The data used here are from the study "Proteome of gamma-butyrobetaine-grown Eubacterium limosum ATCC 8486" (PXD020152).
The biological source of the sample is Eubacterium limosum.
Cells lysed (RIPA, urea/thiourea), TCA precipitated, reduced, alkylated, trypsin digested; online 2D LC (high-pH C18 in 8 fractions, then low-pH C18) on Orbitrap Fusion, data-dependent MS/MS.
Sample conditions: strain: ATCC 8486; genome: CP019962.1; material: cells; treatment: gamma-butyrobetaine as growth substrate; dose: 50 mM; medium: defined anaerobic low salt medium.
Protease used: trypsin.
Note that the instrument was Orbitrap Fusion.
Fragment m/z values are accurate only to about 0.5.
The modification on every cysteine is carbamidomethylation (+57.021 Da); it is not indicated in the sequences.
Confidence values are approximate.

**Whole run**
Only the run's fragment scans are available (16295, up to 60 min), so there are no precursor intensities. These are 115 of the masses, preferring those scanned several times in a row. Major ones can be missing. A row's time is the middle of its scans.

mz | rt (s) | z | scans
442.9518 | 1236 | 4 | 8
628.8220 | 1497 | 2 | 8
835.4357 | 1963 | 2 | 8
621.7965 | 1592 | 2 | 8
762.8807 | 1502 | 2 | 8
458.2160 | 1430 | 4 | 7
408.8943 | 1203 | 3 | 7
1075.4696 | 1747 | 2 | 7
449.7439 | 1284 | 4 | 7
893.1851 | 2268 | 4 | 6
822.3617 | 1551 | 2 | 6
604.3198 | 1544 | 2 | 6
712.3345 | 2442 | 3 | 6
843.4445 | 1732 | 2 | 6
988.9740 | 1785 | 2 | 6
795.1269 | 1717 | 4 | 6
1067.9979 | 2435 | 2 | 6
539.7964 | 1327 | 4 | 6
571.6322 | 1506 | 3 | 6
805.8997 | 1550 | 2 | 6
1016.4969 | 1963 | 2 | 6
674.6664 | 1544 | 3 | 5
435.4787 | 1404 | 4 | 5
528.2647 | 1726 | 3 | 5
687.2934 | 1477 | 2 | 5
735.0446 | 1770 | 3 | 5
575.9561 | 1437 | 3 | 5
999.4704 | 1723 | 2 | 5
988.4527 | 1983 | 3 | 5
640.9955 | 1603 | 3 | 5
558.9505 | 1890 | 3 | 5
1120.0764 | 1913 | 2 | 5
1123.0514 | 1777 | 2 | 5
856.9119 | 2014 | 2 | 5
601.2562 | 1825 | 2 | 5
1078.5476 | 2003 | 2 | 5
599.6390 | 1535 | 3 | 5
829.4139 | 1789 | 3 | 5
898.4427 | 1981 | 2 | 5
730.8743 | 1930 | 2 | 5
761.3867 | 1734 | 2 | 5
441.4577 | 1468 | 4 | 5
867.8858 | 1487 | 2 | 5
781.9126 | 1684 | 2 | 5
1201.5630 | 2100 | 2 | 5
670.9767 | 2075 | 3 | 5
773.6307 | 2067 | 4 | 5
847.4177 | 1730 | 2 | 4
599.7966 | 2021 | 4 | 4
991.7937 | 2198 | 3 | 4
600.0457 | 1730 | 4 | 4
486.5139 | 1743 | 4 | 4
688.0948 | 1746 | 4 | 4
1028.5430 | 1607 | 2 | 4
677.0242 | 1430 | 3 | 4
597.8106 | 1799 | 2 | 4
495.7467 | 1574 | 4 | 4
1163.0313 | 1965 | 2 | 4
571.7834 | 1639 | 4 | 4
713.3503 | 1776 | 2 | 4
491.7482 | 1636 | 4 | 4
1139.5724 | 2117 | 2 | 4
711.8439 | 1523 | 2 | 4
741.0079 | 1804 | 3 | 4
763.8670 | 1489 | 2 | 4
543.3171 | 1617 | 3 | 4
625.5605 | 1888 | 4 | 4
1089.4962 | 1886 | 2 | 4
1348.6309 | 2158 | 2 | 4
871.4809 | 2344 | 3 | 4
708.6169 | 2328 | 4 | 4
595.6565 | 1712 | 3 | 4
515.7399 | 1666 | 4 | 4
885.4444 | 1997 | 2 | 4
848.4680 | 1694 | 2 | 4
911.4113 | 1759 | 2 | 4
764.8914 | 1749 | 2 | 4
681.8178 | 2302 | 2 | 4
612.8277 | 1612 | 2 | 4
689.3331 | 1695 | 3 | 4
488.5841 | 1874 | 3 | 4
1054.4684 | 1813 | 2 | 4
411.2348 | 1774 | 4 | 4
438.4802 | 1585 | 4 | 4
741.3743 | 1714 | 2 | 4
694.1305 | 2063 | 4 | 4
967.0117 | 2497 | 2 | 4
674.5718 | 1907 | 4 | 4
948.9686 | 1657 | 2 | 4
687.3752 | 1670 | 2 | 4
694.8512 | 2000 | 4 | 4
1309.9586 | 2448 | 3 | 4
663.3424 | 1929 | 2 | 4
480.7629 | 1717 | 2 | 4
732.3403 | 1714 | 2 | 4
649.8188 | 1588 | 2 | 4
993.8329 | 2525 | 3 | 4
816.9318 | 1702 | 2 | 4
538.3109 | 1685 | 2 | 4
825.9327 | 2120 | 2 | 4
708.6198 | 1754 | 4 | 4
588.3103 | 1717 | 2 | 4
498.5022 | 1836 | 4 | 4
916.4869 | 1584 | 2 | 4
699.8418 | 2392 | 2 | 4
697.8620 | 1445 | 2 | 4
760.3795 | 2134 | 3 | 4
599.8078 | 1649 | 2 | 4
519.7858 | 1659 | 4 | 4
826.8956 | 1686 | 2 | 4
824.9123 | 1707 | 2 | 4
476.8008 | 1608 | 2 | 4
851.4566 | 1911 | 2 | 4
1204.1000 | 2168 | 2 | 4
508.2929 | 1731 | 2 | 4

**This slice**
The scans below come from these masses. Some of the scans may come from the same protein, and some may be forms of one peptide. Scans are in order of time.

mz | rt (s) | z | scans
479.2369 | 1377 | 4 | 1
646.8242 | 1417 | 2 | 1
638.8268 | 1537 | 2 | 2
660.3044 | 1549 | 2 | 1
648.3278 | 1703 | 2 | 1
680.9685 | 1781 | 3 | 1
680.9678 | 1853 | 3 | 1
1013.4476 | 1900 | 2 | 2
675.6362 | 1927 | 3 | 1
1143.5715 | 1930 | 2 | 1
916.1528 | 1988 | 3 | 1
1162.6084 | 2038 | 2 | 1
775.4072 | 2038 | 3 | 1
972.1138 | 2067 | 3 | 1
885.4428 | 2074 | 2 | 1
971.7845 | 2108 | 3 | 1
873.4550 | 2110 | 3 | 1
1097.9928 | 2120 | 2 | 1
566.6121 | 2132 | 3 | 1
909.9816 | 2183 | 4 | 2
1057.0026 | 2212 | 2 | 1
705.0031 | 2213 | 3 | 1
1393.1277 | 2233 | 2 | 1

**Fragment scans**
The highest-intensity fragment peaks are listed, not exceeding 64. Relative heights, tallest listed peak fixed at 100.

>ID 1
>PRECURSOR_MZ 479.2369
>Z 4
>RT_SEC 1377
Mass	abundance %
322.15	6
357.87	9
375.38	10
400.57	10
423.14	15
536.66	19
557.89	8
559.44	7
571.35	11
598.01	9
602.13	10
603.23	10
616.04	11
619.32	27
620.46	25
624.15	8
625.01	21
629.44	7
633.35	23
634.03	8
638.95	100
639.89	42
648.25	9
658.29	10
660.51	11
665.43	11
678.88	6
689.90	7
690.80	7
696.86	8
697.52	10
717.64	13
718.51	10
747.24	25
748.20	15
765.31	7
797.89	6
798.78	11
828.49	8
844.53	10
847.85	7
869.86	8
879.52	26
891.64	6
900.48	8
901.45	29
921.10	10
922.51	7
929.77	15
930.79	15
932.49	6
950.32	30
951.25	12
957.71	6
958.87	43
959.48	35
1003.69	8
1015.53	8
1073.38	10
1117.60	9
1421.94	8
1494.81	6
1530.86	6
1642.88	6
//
Peak identities: -
Interpretation: no reliable match

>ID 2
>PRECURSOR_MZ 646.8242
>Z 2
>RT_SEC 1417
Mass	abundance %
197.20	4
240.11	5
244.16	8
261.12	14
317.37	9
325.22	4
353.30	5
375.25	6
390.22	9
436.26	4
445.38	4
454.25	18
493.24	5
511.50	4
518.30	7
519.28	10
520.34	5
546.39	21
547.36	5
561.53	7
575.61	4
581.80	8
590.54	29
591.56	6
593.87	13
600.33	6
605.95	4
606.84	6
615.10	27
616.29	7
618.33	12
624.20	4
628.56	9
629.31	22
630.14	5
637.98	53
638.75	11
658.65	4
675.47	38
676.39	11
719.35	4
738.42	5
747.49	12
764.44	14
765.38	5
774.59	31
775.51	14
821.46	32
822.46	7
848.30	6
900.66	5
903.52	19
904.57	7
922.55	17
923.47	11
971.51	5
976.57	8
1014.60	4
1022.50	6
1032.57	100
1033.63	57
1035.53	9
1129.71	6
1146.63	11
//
Peak identities:
* 317.37 = y_3
* 445.38 = y_4
* 546.39 = y_5
* 675.47 = y_6
* 774.59 = y_7
* 903.52 = y_8
* 1032.57 = y_9
* 590.54 = y_10 2+
* 261.12 = b_2
* 390.22 = b_3
* 519.28 = b_4
* 618.33 = b_5
* 747.49 = b_6
* 848.30 = b_7
* 976.57 = b_8
* 1146.63 = b_10
* 1014.60 = y_9-H2O
* 244.16 = b_2-NH3
* 600.33 = b_5-H2O
* 1129.71 = b_10-NH3
* 719.35 = a_6
* 637.98 = parent-H2O 2+
* 547.36 = y_5 iso1
* 676.39 = y_6 iso1
* 775.51 = y_7 iso1
* 904.57 = y_8 iso1
* 1033.63 = y_9 iso1
Interpretation: LM(+15.99)EEVETQGLK [very strong]
Protein: Ferredoxin (B2M23_11925, A0A0U2UK56)

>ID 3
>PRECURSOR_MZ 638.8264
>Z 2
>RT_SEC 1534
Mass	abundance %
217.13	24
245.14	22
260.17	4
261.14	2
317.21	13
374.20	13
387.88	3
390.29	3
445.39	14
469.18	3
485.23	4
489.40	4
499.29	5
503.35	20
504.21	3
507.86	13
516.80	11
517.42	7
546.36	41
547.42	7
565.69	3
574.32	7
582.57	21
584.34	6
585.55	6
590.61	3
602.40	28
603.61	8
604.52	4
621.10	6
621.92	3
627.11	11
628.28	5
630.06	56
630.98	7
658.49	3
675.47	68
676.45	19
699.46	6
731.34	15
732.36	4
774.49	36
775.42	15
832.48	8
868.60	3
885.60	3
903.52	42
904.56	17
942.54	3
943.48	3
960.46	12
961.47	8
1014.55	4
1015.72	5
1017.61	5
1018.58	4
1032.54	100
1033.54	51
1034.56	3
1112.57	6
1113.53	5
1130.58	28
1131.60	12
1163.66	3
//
Against scan 2, the neutral mass is about 16.00 Da lighter. Shared peaks include scan 2's y_3, y_4, y_5, y_6, y_7, y_8 and y_9. Moved by the same mass: that scan's b_2 to 245.14, b_3 to 374.20, b_4 to 503.35, b_5 to 602.40, b_6 to 731.34.
Peak identities:
* 260.17 = y_2
* 317.21 = y_3
* 445.39 = y_4
* 546.36 = y_5
* 675.47 = y_6
* 774.49 = y_7
* 387.88 = y_7 2+
* 903.52 = y_8
* 1032.54 = y_9
* 516.80 = y_9 2+
* 1163.66 = y_10
* 582.57 = y_10 2+
* 245.14 = b_2
* 374.20 = b_3
* 503.35 = b_4
* 602.40 = b_5
* 731.34 = b_6
* 832.48 = b_7
* 960.46 = b_8
* 1017.61 = b_9
* 1130.58 = b_10
* 885.60 = y_8-H2O
* 1014.55 = y_9-H2O
* 507.86 = y_9-H2O 2+
* 485.23 = b_4-H2O
* 584.34 = b_5-H2O
* 942.54 = b_8-H2O
* 943.48 = b_8-NH3
* 1112.57 = b_10-H2O
* 217.13 = a_2
* 574.32 = a_5
* 630.06 = parent-H2O 2+
* 504.21 = b_4 iso1
* 547.42 = y_5 iso1
* 676.45 = y_6 iso1
* 732.36 = b_6 iso1
* 775.42 = y_7 iso1
* 904.56 = y_8 iso1
* 961.47 = b_8 iso1
* 1018.58 = b_9 iso1
* 1033.54 = y_9 iso1
* 1131.60 = b_10 iso1
Interpretation: LMEEVETQGLK [very strong]
Protein: Ferredoxin (B2M23_11925, A0A0U2UK56)

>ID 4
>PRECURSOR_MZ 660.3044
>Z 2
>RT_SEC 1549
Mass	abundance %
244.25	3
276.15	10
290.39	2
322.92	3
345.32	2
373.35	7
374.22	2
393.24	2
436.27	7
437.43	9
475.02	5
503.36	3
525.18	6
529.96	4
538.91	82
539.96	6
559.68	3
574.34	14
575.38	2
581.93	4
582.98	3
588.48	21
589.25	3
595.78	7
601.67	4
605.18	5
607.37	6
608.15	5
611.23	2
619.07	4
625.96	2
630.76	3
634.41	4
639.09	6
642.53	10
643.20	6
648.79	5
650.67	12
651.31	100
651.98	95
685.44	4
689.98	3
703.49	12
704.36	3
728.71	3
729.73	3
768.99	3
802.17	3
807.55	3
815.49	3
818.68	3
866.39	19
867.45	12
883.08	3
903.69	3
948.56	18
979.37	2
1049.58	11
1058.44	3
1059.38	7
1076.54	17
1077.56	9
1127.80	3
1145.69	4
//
Peak identities:
* 574.34 = y_4
* 703.49 = y_5
* 866.39 = y_6
* 1076.54 = y_8
* 538.91 = y_8 2+
* 244.25 = b_2
* 685.44 = y_5-H2O
* 436.27 = b_4-H2O
* 437.43 = y_3 or b_4-NH3
* 651.31 = parent-H2O 2+
* 575.38 = y_4 iso1
* 704.36 = y_5 iso1
* 867.45 = y_6 iso1
* 1077.56 = y_8 iso1
Interpretation: ENPLYEHFDR [very strong]
Protein: Phosphomethylpyrimidine synthase (B2M23_05585, A0AAC9QSP2)

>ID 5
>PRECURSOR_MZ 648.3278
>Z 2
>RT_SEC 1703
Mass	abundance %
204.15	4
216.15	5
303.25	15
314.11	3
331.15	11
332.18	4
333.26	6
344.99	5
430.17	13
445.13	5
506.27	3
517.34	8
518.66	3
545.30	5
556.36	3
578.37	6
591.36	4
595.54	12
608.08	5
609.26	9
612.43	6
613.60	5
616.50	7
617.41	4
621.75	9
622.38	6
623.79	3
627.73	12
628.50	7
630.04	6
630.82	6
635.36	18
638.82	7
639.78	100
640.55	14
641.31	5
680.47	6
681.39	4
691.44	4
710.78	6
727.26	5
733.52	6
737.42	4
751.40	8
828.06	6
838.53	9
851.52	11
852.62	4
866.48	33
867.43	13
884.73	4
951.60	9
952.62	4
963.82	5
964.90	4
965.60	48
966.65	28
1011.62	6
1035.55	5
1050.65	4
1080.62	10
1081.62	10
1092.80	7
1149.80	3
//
Peak identities:
* 204.15 = y_2
* 333.26 = y_3
* 609.26 = y_5
* 737.42 = y_6
* 838.53 = y_7
* 951.60 = y_8
* 1080.62 = y_9
* 216.15 = b_2
* 591.36 = y_5-H2O
* 430.17 = a_4
* 639.78 = parent-H2O 2+
* 952.62 = y_8 iso1
Interpretation: SQELTQYLEGK [very strong]
Protein: DUF362 domain-containing protein (PTZ04_16420, A0ABT5USB1)

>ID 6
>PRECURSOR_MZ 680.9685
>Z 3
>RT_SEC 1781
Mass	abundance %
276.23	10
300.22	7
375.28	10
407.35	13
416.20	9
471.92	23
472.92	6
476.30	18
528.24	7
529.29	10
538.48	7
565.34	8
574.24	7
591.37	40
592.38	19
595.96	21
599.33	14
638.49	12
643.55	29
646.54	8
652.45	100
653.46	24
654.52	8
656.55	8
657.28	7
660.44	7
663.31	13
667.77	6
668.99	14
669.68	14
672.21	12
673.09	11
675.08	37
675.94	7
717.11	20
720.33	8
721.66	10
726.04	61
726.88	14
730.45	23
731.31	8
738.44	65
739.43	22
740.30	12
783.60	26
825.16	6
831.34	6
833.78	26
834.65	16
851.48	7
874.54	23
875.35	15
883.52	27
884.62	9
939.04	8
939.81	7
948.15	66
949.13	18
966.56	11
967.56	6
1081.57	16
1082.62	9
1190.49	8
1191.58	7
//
Peak identities:
* 276.23 = y_2
* 375.28 = y_3
* 476.30 = y_4
* 591.37 = y_5
* 738.44 = y_6
* 851.48 = y_7
* 966.56 = y_8
* 1081.57 = y_9
* 656.55 = y_11 2+
* 528.24 = b_5
* 599.33 = b_6
* 300.22 = b_6 2+
* 730.45 = b_7
* 831.34 = b_8
* 416.20 = b_8 2+
* 538.48 = b_10 2+
* 1190.49 = b_11
* 595.96 = b_11 2+
* 652.45 = b_12 2+
* 726.04 = b_13 2+
* 783.60 = b_14 2+
* 833.78 = b_15 2+
* 883.52 = b_16 2+
* 948.15 = b_17 2+
* 574.24 = y_5-NH3
* 720.33 = y_6-H2O
* 471.92 = b_9-H2O 2+
* 529.29 = b_10-H2O 2+
* 643.55 = b_12-H2O 2+
* 874.54 = b_16-H2O 2+
* 939.04 = b_17-H2O 2+
* 675.08 = parent-H2O 3+
* 592.38 = y_5 iso1
* 731.31 = b_7 iso1
* 739.43 = y_6 iso1
* 967.56 = y_8 iso1
* 1082.62 = y_9 iso1
* 1191.58 = b_11 iso1
Interpretation: HGSM(+15.99)VAMTEDDLFDTVEK [very strong]
Protein: Phosphomethylpyrimidine synthase (B2M23_05585, A0AAC9QSP2)

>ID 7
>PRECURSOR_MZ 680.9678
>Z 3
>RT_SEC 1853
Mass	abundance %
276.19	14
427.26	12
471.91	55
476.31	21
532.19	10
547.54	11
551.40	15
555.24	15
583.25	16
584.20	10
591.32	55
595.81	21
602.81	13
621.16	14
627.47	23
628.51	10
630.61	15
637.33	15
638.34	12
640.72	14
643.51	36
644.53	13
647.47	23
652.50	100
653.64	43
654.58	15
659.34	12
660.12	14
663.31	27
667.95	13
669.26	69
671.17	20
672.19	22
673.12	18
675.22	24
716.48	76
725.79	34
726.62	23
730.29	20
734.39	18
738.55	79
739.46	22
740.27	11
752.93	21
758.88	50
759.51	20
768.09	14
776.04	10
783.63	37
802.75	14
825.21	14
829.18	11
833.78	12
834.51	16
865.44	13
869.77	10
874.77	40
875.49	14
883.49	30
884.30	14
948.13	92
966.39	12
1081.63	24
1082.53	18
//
Same precursor as scan 6. A modification may sit on another residue here, which would move the fragments between the two sites. Recurring here: scan 6's b_16 2+, b_17 2+, y_2, y_4, y_5, y_6, y_8 and y_9.
Peak identities:
* 276.19 = y_2
* 476.31 = y_4
* 591.32 = y_5
* 738.55 = y_6
* 966.39 = y_8
* 1081.63 = y_9
* 583.25 = b_6
* 730.29 = b_7
* 595.81 = b_11 2+
* 652.50 = b_12 2+
* 725.79 = b_13 2+
* 783.63 = b_14 2+
* 883.49 = b_16 2+
* 948.13 = b_17 2+
* 471.91 = b_9-H2O 2+
* 643.51 = b_12-H2O 2+
* 675.22 = parent-H2O 3+
* 739.46 = y_6 iso1
* 1082.53 = y_9 iso1
Interpretation: HGSMVAM(+15.99)TEDDLFDTVEK [strong] or HGSM(+15.99)VAMTEDDLFDTVEK [very weak]
Protein: Phosphomethylpyrimidine synthase (B2M23_05585, A0AAC9QSP2)

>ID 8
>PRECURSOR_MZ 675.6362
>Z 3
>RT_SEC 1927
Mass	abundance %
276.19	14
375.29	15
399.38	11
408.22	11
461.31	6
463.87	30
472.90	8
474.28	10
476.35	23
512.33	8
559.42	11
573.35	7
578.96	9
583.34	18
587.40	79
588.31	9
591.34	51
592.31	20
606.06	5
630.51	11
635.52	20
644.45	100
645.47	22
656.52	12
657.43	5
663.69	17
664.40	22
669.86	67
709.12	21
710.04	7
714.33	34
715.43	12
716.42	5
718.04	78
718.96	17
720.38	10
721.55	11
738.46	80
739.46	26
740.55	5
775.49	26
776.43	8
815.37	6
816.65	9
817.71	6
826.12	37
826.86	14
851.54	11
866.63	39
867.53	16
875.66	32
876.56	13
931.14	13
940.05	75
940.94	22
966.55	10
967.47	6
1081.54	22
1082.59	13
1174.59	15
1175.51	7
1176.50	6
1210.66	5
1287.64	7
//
Compared with scan 7, the neutral mass is about 15.99 Da lighter. The peaks in common include scan 7's b_6, y_2, y_4, y_5, y_6, y_8 and y_9. Shifted by that mass, divided by the ion's charge: that scan's b_7 to 714.33, b_12 2+ to 644.45, b_13 2+ to 718.04, b_14 2+ to 775.49, b_16 2+ to 875.66.
Peak identities:
* 276.19 = y_2
* 375.29 = y_3
* 476.35 = y_4
* 591.34 = y_5
* 738.46 = y_6
* 851.54 = y_7
* 966.55 = y_8
* 1081.54 = y_9
* 1210.66 = y_10
* 606.06 = y_10 2+
* 656.52 = y_11 2+
* 512.33 = b_5
* 583.34 = b_6
* 714.33 = b_7
* 815.37 = b_8
* 408.22 = b_8 2+
* 472.90 = b_9 2+
* 1174.59 = b_11
* 1287.64 = b_12
* 644.45 = b_12 2+
* 718.04 = b_13 2+
* 775.49 = b_14 2+
* 826.12 = b_15 2+
* 875.66 = b_16 2+
* 940.05 = b_17 2+
* 573.35 = y_5-H2O
* 720.38 = y_6-H2O
* 463.87 = b_9-H2O 2+
* 578.96 = b_11-H2O 2+
* 635.52 = b_12-H2O 2+
* 866.63 = b_16-H2O 2+
* 931.14 = b_17-H2O 2+
* 669.86 = parent-H2O 3+
* 592.31 = y_5 iso1
* 715.43 = b_7 iso1
* 739.46 = y_6 iso1
* 967.47 = y_8 iso1
* 1082.59 = y_9 iso1
* 1175.51 = b_11 iso1
Interpretation: HGSMVAMTEDDLFDTVEK [very strong]
Protein: Phosphomethylpyrimidine synthase (B2M23_05585, A0AAC9QSP2)

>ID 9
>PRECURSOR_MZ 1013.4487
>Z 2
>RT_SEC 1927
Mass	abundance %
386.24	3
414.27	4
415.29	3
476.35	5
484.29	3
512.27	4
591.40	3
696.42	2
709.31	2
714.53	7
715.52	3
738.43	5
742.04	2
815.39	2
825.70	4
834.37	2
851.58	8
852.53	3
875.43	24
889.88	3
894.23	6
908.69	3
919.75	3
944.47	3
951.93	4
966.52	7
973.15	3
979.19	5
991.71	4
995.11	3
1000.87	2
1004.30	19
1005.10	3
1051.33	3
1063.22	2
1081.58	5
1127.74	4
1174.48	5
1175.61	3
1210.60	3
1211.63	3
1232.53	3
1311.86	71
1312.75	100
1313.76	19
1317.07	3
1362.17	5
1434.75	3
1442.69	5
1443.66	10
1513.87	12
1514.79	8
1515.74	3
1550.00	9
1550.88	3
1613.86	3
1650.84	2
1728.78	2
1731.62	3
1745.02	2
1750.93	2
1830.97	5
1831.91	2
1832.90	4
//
Peak identities:
* 476.35 = y_4
* 591.40 = y_5
* 738.43 = y_6
* 851.58 = y_7
* 966.52 = y_8
* 1081.58 = y_9
* 1210.60 = y_10
* 1311.86 = y_11
* 1442.69 = y_12
* 1513.87 = y_13
* 1830.97 = y_16
* 512.27 = b_5
* 714.53 = b_7
* 815.39 = b_8
* 944.47 = b_9
* 1174.48 = b_11
* 1434.75 = b_13
* 1550.00 = b_14
* 1650.84 = b_15
* 875.43 = b_16 2+
* 696.42 = b_7-H2O
* 484.29 = a_5
* 1004.30 = parent-H2O 2+
* 715.52 = b_7 iso1
* 852.53 = y_7 iso1
* 1175.61 = b_11 iso1
* 1211.63 = y_10 iso1
* 1514.79 = y_13 iso1
* 1550.88 = b_14 iso1
* 1831.91 = y_16 iso1
Interpretation: HGSMVAMTEDDLFDTVEK isolated at M+1 [very strong]
Protein: Phosphomethylpyrimidine synthase (B2M23_05585, A0AAC9QSP2)

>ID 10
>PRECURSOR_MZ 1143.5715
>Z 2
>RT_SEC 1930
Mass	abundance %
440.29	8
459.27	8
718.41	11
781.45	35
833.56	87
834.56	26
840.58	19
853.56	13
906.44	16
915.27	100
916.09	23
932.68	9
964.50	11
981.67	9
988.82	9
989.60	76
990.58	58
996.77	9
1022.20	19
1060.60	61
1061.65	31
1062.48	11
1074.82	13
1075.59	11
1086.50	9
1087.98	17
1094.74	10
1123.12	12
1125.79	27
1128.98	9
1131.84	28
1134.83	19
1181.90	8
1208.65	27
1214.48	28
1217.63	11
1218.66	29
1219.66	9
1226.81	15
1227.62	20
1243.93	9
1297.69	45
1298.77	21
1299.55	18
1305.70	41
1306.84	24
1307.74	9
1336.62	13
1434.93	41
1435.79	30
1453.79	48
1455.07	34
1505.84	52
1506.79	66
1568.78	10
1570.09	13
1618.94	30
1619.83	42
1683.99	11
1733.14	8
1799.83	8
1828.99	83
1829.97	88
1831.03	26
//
Peak identities:
* 718.41 = y_6
* 833.56 = y_7
* 932.68 = y_8
* 989.60 = y_9
* 1060.60 = y_10
* 1218.66 = y_12
* 1305.70 = y_13
* 1434.93 = y_14
* 1505.84 = y_15
* 1618.94 = y_16
* 1828.99 = y_18
* 915.27 = y_18 2+
* 781.45 = b_8
* 981.67 = b_10
* 1297.69 = b_14
* 1453.79 = b_16
* 1568.78 = b_17
* 440.29 = b_5-H2O
* 1208.65 = b_13-H2O
* 1336.62 = b_15-H2O
* 964.50 = y_19 2+ or b_10-NH3
* 1134.83 = parent-H2O 2+
* 990.58 = y_9 iso1
* 1061.65 = y_10 iso1
* 1219.66 = y_12 iso1
* 1298.77 = b_14 iso1
* 1306.84 = y_13 iso1
* 1829.97 = y_18 iso1
Interpretation: DEGGVPIIAESSAAGVDTEEVIK [very strong]
Protein: DUF362 domain-containing protein (PTZ04_16420, A0ABT5USB1)

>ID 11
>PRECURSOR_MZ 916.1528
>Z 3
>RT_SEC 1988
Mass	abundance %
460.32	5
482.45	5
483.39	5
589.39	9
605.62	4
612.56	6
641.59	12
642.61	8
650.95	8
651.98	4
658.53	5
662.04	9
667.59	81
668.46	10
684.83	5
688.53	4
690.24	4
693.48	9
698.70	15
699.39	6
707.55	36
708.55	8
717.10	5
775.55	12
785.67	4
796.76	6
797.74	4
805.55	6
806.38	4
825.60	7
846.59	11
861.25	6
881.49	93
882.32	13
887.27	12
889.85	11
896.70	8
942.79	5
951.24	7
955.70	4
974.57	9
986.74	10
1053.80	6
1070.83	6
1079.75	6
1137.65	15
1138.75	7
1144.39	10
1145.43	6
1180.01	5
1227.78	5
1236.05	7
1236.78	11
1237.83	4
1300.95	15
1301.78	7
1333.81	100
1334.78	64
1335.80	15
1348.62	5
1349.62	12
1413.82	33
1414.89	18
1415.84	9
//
Peak identities:
* 460.32 = y_4
* 589.39 = y_5
* 688.53 = y_6
* 775.55 = y_7
* 846.59 = y_8
* 974.57 = y_9
* 1137.65 = y_10
* 1236.78 = y_11
* 1333.81 = y_12
* 667.59 = y_12 2+
* 717.10 = y_13 2+
* 861.25 = y_16 2+
* 896.70 = y_17 2+
* 1053.80 = y_20 2+
* 641.59 = b_6
* 955.70 = b_9
* 1413.82 = b_14
* 707.55 = b_14 2+
* 805.55 = b_16 2+
* 887.27 = b_17 2+
* 951.24 = b_18 2+
* 986.74 = b_19 2+
* 1144.39 = b_22 2+
* 698.70 = b_14-H2O 2+
* 1300.95 = b_25 2+ or y_25-H2O 2+
* 1138.75 = y_10 iso1
* 1237.83 = y_11 iso1
* 1334.78 = y_12 iso1
* 1414.89 = b_14 iso1
Interpretation: KQSLAISNIAAGCVPVYQASVEAIEK [very strong]
Protein: Phosphomethylpyrimidine synthase (B2M23_05585, A0AAC9QSP2)

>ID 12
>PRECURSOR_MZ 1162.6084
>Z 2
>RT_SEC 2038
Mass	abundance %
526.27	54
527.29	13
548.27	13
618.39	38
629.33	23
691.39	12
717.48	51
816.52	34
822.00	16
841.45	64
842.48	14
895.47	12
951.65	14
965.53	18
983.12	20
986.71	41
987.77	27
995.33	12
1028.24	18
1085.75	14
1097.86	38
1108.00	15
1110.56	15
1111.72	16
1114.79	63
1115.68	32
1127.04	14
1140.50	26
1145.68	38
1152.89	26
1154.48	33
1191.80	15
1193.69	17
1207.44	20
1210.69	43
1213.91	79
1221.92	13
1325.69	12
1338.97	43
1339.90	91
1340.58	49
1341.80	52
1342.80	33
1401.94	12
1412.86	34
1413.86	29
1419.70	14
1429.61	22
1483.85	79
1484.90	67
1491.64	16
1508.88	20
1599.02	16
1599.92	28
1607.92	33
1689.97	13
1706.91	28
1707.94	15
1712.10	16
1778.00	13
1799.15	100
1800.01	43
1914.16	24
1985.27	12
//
Peak identities:
* 618.39 = y_6
* 717.48 = y_7
* 816.52 = y_8
* 986.71 = y_10
* 1114.79 = y_11
* 1213.91 = y_12
* 1341.80 = y_13
* 1412.86 = y_14
* 1483.85 = y_15
* 1599.02 = y_16
* 1712.10 = y_17
* 1799.15 = y_18
* 1914.16 = y_19
* 1985.27 = y_20
* 1085.75 = y_22 2+
* 526.27 = b_6
* 841.45 = b_9
* 1111.72 = b_12
* 1210.69 = b_13
* 1508.88 = b_16
* 1607.92 = b_17
* 1706.91 = b_18
* 1778.00 = b_19
* 895.47 = b_10-NH3
* 965.53 = b_11-H2O
* 1193.69 = b_13-NH3
* 1689.97 = b_18-NH3
* 1154.48 = parent-NH3 2+
* 527.29 = b_6 iso1
* 842.48 = b_9 iso1
* 987.77 = y_10 iso1
* 1115.68 = y_11 iso1
* 1342.80 = y_13 iso1
* 1413.86 = y_14 iso1
* 1484.90 = y_15 iso1
* 1707.94 = b_18 iso1
* 1800.01 = y_18 iso1
Interpretation: PGANADSLDAAQVQGLVVAGELTK [very strong]
Protein: Phosphomethylpyrimidine synthase (B2M23_05585, A0AAC9QSP2)

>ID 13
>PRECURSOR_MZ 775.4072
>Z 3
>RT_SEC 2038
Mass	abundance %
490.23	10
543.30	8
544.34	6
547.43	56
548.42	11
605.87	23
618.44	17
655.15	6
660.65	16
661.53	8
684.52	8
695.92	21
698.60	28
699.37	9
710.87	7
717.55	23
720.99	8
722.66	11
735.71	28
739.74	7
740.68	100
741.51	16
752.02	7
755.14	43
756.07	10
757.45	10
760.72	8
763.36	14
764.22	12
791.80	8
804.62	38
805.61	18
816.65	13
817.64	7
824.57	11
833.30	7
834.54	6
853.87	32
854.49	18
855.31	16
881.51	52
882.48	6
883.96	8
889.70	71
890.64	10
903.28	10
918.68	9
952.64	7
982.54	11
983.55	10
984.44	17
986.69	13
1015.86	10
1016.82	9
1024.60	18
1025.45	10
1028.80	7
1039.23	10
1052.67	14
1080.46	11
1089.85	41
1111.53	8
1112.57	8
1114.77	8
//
The same neutral mass as scan 12, at another charge and at about the same time. Shared peaks include scan 12's b_12, y_6, y_7, y_8, y_10 and y_11.
Peak identities:
* 547.43 = y_5
* 618.44 = y_6
* 717.55 = y_7
* 816.65 = y_8
* 986.69 = y_10
* 1114.77 = y_11
* 1111.53 = b_12
* 605.87 = b_13 2+
* 755.14 = b_16 2+
* 804.62 = b_17 2+
* 853.87 = b_18 2+
* 889.70 = b_19 2+
* 982.54 = b_21 2+
* 1039.23 = b_22 2+
* 1089.85 = b_23 2+
* 548.42 = y_5 iso1
* 817.64 = y_8 iso1
Interpretation: PGANADSLDAAQVQGLVVAGELTK [strong]
Protein: Phosphomethylpyrimidine synthase (B2M23_05585, A0AAC9QSP2)

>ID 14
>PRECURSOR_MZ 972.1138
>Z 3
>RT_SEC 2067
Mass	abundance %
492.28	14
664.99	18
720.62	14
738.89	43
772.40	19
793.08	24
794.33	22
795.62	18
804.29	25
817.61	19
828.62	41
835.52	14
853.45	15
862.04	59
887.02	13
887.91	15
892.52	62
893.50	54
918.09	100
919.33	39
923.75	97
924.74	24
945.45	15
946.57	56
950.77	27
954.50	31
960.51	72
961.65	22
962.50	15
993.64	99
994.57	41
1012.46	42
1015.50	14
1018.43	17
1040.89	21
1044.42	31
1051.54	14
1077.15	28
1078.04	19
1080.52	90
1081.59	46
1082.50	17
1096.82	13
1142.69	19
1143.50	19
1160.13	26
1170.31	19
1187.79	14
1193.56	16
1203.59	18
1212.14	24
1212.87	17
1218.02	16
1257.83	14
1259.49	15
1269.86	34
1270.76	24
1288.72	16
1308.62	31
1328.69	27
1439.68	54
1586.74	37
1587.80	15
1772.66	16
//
Peak identities:
* 492.28 = y_4
* 835.52 = y_7
* 892.52 = y_8
* 993.64 = y_9
* 1080.52 = y_10
* 1193.56 = y_11
* 1308.62 = y_12
* 1439.68 = y_13
* 720.62 = y_13 2+
* 1586.74 = y_14
* 794.33 = y_14 2+
* 1772.66 = y_16
* 887.02 = y_16 2+
* 950.77 = y_18 2+
* 1160.13 = y_21 2+
* 1142.69 = b_10
* 1328.69 = b_12
* 664.99 = b_12 2+
* 804.29 = b_14 2+
* 918.09 = b_16 2+
* 1012.46 = b_18 2+
* 1040.89 = b_19 2+
* 1212.14 = b_22 2+
* 1269.86 = b_23 2+
* 994.57 = y_9 iso1
* 1081.59 = y_10 iso1
* 1587.80 = y_14 iso1
Interpretation: KLQILEECGAN(+0.98)AFMDLSTGDDIDAMR [moderate] or KLQ(+0.98)ILEECGANAFMDLSTGDDIDAMR [very weak]
Protein: Phosphomethylpyrimidine synthase (B2M23_05585, A0AAC9QSP2)

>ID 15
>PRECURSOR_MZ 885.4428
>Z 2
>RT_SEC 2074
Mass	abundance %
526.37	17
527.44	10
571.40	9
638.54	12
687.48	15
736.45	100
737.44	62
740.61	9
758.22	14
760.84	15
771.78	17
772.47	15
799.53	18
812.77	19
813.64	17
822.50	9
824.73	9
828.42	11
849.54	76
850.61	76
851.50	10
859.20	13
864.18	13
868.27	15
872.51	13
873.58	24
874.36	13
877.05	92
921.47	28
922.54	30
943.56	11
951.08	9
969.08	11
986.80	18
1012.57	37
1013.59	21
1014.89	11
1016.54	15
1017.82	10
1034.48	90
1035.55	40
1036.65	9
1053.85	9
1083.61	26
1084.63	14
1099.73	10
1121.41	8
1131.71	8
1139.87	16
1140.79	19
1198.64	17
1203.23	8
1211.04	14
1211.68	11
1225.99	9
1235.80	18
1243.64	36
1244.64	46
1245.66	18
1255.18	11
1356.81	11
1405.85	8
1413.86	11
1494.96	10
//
Peak identities:
* 526.37 = y_4
* 736.45 = y_6
* 849.54 = y_7
* 1012.57 = y_8
* 1083.61 = y_9
* 1243.64 = y_10
* 1356.81 = y_11
* 1413.86 = y_12
* 687.48 = b_7
* 921.47 = b_9
* 1034.48 = b_10
* 1131.71 = b_11
* 1244.64 = b_12
* 1016.54 = b_10-H2O
* 737.44 = y_6 iso1
* 1013.59 = y_8 iso1
* 1035.55 = b_10 iso1
* 1084.63 = y_9 iso1
* 1245.66 = b_12 iso1
Interpretation: GAVEGLCAYLPLSYEK [very strong]
Protein: Alcohol dehydrogenase (B2M23_12405, A0AAC9QV87)

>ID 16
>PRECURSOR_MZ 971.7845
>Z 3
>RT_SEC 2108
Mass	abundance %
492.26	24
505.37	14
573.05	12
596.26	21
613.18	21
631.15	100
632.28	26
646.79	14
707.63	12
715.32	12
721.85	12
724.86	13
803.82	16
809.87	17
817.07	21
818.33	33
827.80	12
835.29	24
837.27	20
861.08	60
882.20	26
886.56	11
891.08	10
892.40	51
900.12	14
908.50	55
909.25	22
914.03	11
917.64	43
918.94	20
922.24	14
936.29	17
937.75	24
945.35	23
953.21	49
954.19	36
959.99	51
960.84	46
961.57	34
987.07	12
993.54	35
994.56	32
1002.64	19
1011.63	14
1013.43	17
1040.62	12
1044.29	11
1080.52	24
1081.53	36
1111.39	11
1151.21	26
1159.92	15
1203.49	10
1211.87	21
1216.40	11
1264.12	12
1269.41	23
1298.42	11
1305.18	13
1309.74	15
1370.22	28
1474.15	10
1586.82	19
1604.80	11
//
Peak identities:
* 492.26 = y_4
* 835.29 = y_7
* 892.40 = y_8
* 993.54 = y_9
* 1080.52 = y_10
* 1586.82 = y_14
* 886.56 = y_16 2+
* 922.24 = y_17 2+
* 861.08 = b_15 2+
* 917.64 = b_16 2+
* 1011.63 = b_18 2+
* 1211.87 = b_22 2+
* 1269.41 = b_23 2+
* 1370.22 = b_25 2+
* 818.33 = y_7-NH3
* 1309.74 = b_12-H2O
* 908.50 = b_16-H2O 2+
* 1002.64 = b_18-H2O 2+
Interpretation: KLQILEECGANAFMDLSTGDDIDAMR [very strong]
Protein: Phosphomethylpyrimidine synthase (B2M23_05585, A0AAC9QSP2)

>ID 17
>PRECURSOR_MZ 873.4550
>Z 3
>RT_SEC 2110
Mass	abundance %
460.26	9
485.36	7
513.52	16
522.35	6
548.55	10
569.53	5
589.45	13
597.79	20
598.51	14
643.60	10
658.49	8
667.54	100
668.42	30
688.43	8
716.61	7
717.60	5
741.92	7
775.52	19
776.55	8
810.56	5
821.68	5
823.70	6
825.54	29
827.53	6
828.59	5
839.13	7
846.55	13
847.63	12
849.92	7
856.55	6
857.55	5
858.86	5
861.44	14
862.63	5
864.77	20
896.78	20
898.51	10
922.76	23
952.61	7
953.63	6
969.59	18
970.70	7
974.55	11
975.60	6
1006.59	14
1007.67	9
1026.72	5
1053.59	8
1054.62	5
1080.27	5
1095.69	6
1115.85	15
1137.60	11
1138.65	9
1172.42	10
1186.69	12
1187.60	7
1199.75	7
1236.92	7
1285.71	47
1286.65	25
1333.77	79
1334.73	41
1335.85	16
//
Against scan 11, the neutral mass is about 128.09 Da lighter. Recurring here: scan 11's y_7, y_8, y_9, y_10, y_12, y_12 2+, y_17 2+ and y_20 2+. Moved by the same mass, divided by the ion's charge: that scan's b_6 to 513.52 (b_5 here), b_9 to 827.53 (b_8 here), b_14 to 1285.71 (b_13 here), b_14 2+ to 643.60 (b_13 2+ here), b_19 2+ to 922.76 (b_18 2+ here).
Peak identities:
* 460.26 = y_4
* 589.45 = y_5
* 688.43 = y_6
* 775.52 = y_7
* 846.55 = y_8
* 974.55 = y_9
* 1137.60 = y_10
* 569.53 = y_10 2+
* 1333.77 = y_12
* 667.54 = y_12 2+
* 825.54 = y_15 2+
* 896.78 = y_17 2+
* 1053.59 = y_20 2+
* 513.52 = b_5
* 827.53 = b_8
* 898.51 = b_9
* 969.59 = b_10
* 1026.72 = b_11
* 1186.69 = b_12
* 1285.71 = b_13
* 643.60 = b_13 2+
* 922.76 = b_18 2+
* 1080.27 = b_21 2+
* 1115.85 = b_22 2+
* 1172.42 = b_23 2+
* 658.49 = y_12-H2O 2+
* 810.56 = b_8-NH3
* 952.61 = b_10-NH3
* 1006.59 = b_20-H2O 2+
* 776.55 = y_7 iso1
* 970.70 = b_10 iso1
* 975.60 = y_9 iso1
* 1138.65 = y_10 iso1
* 1187.60 = b_12 iso1
* 1286.65 = b_13 iso1
* 1334.73 = y_12 iso1
Interpretation: QSLAISNIAAGCVPVYQASVEAIEK [very strong]
Protein: Phosphomethylpyrimidine synthase (B2M23_05585, A0AAC9QSP2)

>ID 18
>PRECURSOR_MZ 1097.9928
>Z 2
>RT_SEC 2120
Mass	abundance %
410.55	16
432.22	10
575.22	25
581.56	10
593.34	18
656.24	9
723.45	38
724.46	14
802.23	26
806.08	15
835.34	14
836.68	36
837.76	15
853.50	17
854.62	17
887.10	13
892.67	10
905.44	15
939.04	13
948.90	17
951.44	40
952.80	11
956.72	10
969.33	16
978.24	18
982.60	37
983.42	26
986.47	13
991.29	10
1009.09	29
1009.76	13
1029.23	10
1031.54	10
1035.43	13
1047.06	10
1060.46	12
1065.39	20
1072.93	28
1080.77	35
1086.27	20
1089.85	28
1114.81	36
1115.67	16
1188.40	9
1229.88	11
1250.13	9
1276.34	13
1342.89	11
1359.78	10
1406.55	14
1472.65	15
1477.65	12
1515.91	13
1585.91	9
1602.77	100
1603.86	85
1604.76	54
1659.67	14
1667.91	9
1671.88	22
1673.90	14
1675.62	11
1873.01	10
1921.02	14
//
Peak identities:
* 723.45 = y_6
* 836.68 = y_7
* 951.44 = y_8
* 1114.81 = y_9
* 1342.89 = y_11
* 1602.77 = y_13
* 802.23 = y_13 2+
* 1673.90 = y_14
* 593.34 = b_6
* 853.50 = b_8
* 1359.78 = b_12
* 1472.65 = b_13
* 1921.02 = b_17
* 1585.91 = y_13-NH3
* 575.22 = b_6-H2O
* 835.34 = b_8-H2O
* 724.46 = y_6 iso1
* 837.76 = y_7 iso1
* 1115.67 = y_9 iso1
* 1603.86 = y_13 iso1
Interpretation: SDVGYAPYDLYDLGEFDQK [strong]
Protein: Alpha-amylase (B2M23_02075, A0AAC9QRJ6)

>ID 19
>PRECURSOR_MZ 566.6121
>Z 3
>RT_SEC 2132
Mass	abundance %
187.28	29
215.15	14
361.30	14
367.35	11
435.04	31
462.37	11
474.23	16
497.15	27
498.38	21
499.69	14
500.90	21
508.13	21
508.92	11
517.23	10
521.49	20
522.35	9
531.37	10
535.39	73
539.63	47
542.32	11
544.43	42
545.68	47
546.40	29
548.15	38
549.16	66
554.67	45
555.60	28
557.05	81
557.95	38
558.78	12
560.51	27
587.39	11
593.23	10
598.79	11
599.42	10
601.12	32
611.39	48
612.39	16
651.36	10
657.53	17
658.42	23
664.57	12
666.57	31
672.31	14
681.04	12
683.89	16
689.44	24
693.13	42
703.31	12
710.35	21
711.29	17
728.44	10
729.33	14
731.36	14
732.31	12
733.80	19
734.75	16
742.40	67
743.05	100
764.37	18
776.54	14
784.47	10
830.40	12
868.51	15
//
Peak identities:
* 367.35 = y_3
* 611.39 = y_5
* 710.35 = y_6
* 868.51 = y_8
* 435.04 = y_8 2+
* 693.13 = y_13 2+
* 742.40 = y_14 2+
* 215.15 = b_2
* 731.36 = b_7
* 830.40 = b_8
* 544.43 = b_11 2+
* 601.12 = b_12 2+
* 666.57 = b_13 2+
* 776.54 = b_15 2+
* 535.39 = b_11-H2O 2+
* 187.28 = a_2
* 657.53 = y_12 2+ or b_13-H2O 2+
* 612.39 = y_5 iso1
Interpretation: DVVACDAVASVIMGYK [very strong]
Protein: DUF362 domain-containing protein (PTZ04_16420, A0ABT5USB1)

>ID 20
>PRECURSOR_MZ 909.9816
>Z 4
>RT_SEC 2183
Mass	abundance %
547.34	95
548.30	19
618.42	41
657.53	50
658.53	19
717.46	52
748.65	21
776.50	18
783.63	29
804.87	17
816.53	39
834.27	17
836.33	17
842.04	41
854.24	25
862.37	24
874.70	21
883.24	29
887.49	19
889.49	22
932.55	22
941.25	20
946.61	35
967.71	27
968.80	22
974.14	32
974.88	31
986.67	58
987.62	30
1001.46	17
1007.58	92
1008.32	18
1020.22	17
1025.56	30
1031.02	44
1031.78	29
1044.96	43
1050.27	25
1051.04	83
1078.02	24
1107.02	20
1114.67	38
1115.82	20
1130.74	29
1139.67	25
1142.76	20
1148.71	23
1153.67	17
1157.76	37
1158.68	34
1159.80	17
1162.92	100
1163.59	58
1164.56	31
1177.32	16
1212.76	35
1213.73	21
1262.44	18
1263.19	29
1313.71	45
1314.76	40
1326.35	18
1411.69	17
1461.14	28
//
Compared with scan 12, this peptide measures about 1312.70 Da heavier. The peaks in common include that scan's y_6, y_7, y_8, y_10, y_11 and y_12.
Peak identities:
* 547.34 = y_5
* 618.42 = y_6
* 717.46 = y_7
* 816.53 = y_8
* 986.67 = y_10
* 1114.67 = y_11
* 1213.73 = y_12
* 1050.27 = y_21 2+
* 1162.92 = y_24 2+
* 1157.76 = b_12
* 1313.71 = b_13
* 657.53 = b_13 2+
* 862.37 = b_18 2+
* 1020.22 = b_21 2+
* 1148.71 = b_24 2+
* 1212.76 = b_25 2+
* 1262.44 = b_26 2+
* 1326.35 = b_27 2+
* 1461.14 = b_30 2+
* 1153.67 = y_24-H2O 2+
* 1139.67 = b_12-H2O or b_24-H2O 2+
* 548.30 = y_5 iso1
* 987.62 = y_10 iso1
* 1115.82 = y_11 iso1
* 1158.68 = b_12 iso1
* 1314.76 = b_13 iso1
Interpretation: ATDTVLSIGDAIRPGANADSLDAAQVQGLVVAGELTK [strong]
Protein: Phosphomethylpyrimidine synthase (B2M23_05585, A0AAC9QSP2)

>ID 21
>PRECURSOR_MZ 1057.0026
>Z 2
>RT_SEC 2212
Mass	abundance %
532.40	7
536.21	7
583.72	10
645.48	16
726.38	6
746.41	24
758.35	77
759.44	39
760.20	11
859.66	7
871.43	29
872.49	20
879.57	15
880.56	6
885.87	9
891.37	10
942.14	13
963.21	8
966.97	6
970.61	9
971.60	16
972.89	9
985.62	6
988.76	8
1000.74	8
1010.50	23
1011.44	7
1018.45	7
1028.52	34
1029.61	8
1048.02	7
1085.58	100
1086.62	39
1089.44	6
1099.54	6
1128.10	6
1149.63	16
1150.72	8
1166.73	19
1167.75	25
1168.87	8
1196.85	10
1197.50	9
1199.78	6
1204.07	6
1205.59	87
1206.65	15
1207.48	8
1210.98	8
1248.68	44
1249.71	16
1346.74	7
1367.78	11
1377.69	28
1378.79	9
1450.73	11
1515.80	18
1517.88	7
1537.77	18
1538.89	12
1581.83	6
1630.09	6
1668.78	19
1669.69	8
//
Peak identities:
* 532.40 = y_4
* 645.48 = y_5
* 746.41 = y_6
* 859.66 = y_7
* 1085.58 = y_9
* 1248.68 = y_10
* 1377.69 = y_11
* 1537.77 = y_12
* 1668.78 = y_13
* 891.37 = y_14 2+
* 942.14 = y_15 2+
* 1028.52 = b_8
* 1367.78 = b_11
* 1581.83 = b_13
* 970.61 = y_8-H2O
* 971.60 = y_8-NH3
* 1010.50 = b_8-H2O
* 1450.73 = b_12-H2O
* 1048.02 = parent-H2O 2+
* 1029.61 = b_8 iso1
* 1086.62 = y_9 iso1
* 1249.71 = y_10 iso1
* 1378.79 = y_11 iso1
* 1538.89 = y_12 iso1
* 1669.69 = y_13 iso1
Interpretation: VMTLMCEYPELTLEDIR [very strong]
Protein: Alcohol dehydrogenase (B2M23_12405, A0AAC9QV87)

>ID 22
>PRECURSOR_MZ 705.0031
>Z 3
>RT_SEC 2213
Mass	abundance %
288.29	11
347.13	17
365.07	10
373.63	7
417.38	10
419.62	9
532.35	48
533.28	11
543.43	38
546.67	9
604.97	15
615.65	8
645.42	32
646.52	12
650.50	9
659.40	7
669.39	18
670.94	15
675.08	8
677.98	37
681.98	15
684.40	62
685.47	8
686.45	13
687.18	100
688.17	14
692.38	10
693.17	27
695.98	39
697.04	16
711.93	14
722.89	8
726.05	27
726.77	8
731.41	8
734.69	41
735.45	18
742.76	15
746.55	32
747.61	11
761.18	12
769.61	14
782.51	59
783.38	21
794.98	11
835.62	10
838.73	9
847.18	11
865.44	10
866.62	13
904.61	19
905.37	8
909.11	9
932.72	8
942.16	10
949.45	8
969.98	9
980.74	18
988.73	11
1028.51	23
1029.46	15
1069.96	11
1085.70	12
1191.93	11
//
The same neutral mass as scan 21, at another charge and at about the same time. Shared peaks include that scan's b_8, y_4, y_5, y_6, y_9 and y_15 2+.
Peak identities:
* 288.29 = y_2
* 532.35 = y_4
* 645.42 = y_5
* 746.55 = y_6
* 373.63 = y_6 2+
* 988.73 = y_8
* 1085.70 = y_9
* 543.43 = y_9 2+
* 769.61 = y_12 2+
* 942.16 = y_15 2+
* 865.44 = b_7
* 1028.51 = b_8
* 684.40 = b_11 2+
* 734.69 = b_12 2+
* 969.98 = b_16 2+
* 726.05 = b_12-H2O 2+
* 782.51 = b_13-H2O 2+
* 904.61 = b_15-H2O 2+
* 533.28 = y_4 iso1
* 646.52 = y_5 iso1
* 747.61 = y_6 iso1
* 1029.46 = b_8 iso1
Interpretation: VMTLMCEYPELTLEDIR [very strong]
Protein: Alcohol dehydrogenase (B2M23_12405, A0AAC9QV87)

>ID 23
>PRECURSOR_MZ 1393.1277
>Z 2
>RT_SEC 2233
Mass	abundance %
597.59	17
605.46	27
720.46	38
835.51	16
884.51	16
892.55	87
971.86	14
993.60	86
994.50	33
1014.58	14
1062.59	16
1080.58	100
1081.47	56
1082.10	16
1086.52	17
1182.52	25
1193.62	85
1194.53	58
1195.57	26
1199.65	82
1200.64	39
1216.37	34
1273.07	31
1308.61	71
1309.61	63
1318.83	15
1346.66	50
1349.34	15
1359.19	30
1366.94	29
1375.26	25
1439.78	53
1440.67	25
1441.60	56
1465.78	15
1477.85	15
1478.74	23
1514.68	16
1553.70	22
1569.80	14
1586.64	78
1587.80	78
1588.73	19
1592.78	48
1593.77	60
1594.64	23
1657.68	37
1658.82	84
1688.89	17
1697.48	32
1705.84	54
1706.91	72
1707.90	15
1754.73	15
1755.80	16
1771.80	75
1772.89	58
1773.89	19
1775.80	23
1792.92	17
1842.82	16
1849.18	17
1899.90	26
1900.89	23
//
Against scan 16, this peptide measures about 128.09 Da lighter. The peaks in common include scan 16's y_7, y_8, y_9, y_10 and y_14.
Peak identities:
* 605.46 = y_5
* 720.46 = y_6
* 835.51 = y_7
* 892.55 = y_8
* 993.60 = y_9
* 1080.58 = y_10
* 1193.62 = y_11
* 1308.61 = y_12
* 1439.78 = y_13
* 1586.64 = y_14
* 1657.68 = y_15
* 1771.80 = y_16
* 1842.82 = y_17
* 1899.90 = y_18
* 1216.37 = y_22 2+
* 1014.58 = b_9
* 1199.65 = b_11
* 1346.66 = b_12
* 1477.85 = b_13
* 1592.78 = b_14
* 1705.84 = b_15
* 1792.92 = b_16
* 1062.59 = y_10-H2O
* 1569.80 = y_14-NH3
* 1754.73 = y_16-NH3
* 1182.52 = b_11-NH3
* 1688.89 = b_15-NH3
* 1775.80 = b_16-NH3
* 994.50 = y_9 iso1
* 1081.47 = y_10 iso1
* 1194.53 = y_11 iso1
* 1200.64 = b_11 iso1
* 1309.61 = y_12 iso1
* 1440.67 = y_13 iso1
* 1587.80 = y_14 iso1
* 1755.80 = y_16-NH3 iso1
* 1772.89 = y_16 iso1
* 1900.89 = y_18 iso1
Interpretation: LQILEECGANAFMDLSTGDDIDAMR [very strong]
Protein: Phosphomethylpyrimidine synthase (B2M23_05585, A0AAC9QSP2)

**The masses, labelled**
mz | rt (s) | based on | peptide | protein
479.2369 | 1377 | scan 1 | unassigned | -
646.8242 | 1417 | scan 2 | LM(+15.99)EEVETQGLK | Ferredoxin (A0A0U2UK56)
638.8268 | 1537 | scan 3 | LMEEVETQGLK | Ferredoxin (A0A0U2UK56)
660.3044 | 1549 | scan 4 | ENPLYEHFDR | Phosphomethylpyrimidine synthase (A0AAC9QSP2)
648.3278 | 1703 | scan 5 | SQELTQYLEGK | DUF362 domain-containing protein (A0ABT5USB1)
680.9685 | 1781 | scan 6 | HGSM(+15.99)VAMTEDDLFDTVEK | Phosphomethylpyrimidine synthase (A0AAC9QSP2)
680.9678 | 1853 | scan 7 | HGSMVAM(+15.99)TEDDLFDTVEK (site uncertain) | Phosphomethylpyrimidine synthase (A0AAC9QSP2)
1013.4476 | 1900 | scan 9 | HGSMVAMTEDDLFDTVEK isolated at M+1 | Phosphomethylpyrimidine synthase (A0AAC9QSP2)
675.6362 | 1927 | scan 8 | HGSMVAMTEDDLFDTVEK | Phosphomethylpyrimidine synthase (A0AAC9QSP2)
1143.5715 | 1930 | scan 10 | DEGGVPIIAESSAAGVDTEEVIK | DUF362 domain-containing protein (A0ABT5USB1)
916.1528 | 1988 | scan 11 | KQSLAISNIAAGCVPVYQASVEAIEK | Phosphomethylpyrimidine synthase (A0AAC9QSP2)
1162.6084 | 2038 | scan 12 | PGANADSLDAAQVQGLVVAGELTK | Phosphomethylpyrimidine synthase (A0AAC9QSP2)
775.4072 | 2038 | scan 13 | PGANADSLDAAQVQGLVVAGELTK | Phosphomethylpyrimidine synthase (A0AAC9QSP2)
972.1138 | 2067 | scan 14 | KLQILEECGAN(+0.98)AFMDLSTGDDIDAMR (site uncertain) | Phosphomethylpyrimidine synthase (A0AAC9QSP2)
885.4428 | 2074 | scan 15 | GAVEGLCAYLPLSYEK | Alcohol dehydrogenase (A0AAC9QV87)
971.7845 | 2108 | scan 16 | KLQILEECGANAFMDLSTGDDIDAMR | Phosphomethylpyrimidine synthase (A0AAC9QSP2)
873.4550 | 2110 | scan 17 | QSLAISNIAAGCVPVYQASVEAIEK | Phosphomethylpyrimidine synthase (A0AAC9QSP2)
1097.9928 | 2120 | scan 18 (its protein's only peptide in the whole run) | SDVGYAPYDLYDLGEFDQK | Alpha-amylase (A0AAC9QRJ6) (rests on one peptide)
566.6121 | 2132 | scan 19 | DVVACDAVASVIMGYK | DUF362 domain-containing protein (A0ABT5USB1)
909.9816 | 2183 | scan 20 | ATDTVLSIGDAIRPGANADSLDAAQVQGLVVAGELTK | Phosphomethylpyrimidine synthase (A0AAC9QSP2)
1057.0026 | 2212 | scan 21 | VMTLMCEYPELTLEDIR | Alcohol dehydrogenase (A0AAC9QV87)
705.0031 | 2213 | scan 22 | VMTLMCEYPELTLEDIR | Alcohol dehydrogenase (A0AAC9QV87)
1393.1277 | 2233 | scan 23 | LQILEECGANAFMDLSTGDDIDAMR | Phosphomethylpyrimidine synthase (A0AAC9QSP2)

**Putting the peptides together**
- Scans 4, 6, 7, 8, 9, 11, 12, 13, 14, 16, 17, 20 and 23: 8 peptides of Phosphomethylpyrimidine synthase (B2M23_05585, A0AAC9QSP2). These scans cover residues 82-151, 201-210 and 217-253 of its 427 residues.
- Scans 5, 10 and 19: 3 peptides of DUF362 domain-containing protein (PTZ04_16420, A0ABT5USB1). These scans cover residues 74-96, 228-243 and 319-329 of its 401 residues.
- Scans 15, 21 and 22: 2 peptides of Alcohol dehydrogenase (B2M23_12405, A0AAC9QV87). These scans cover residues 102-118 and 216-231 of its 379 residues.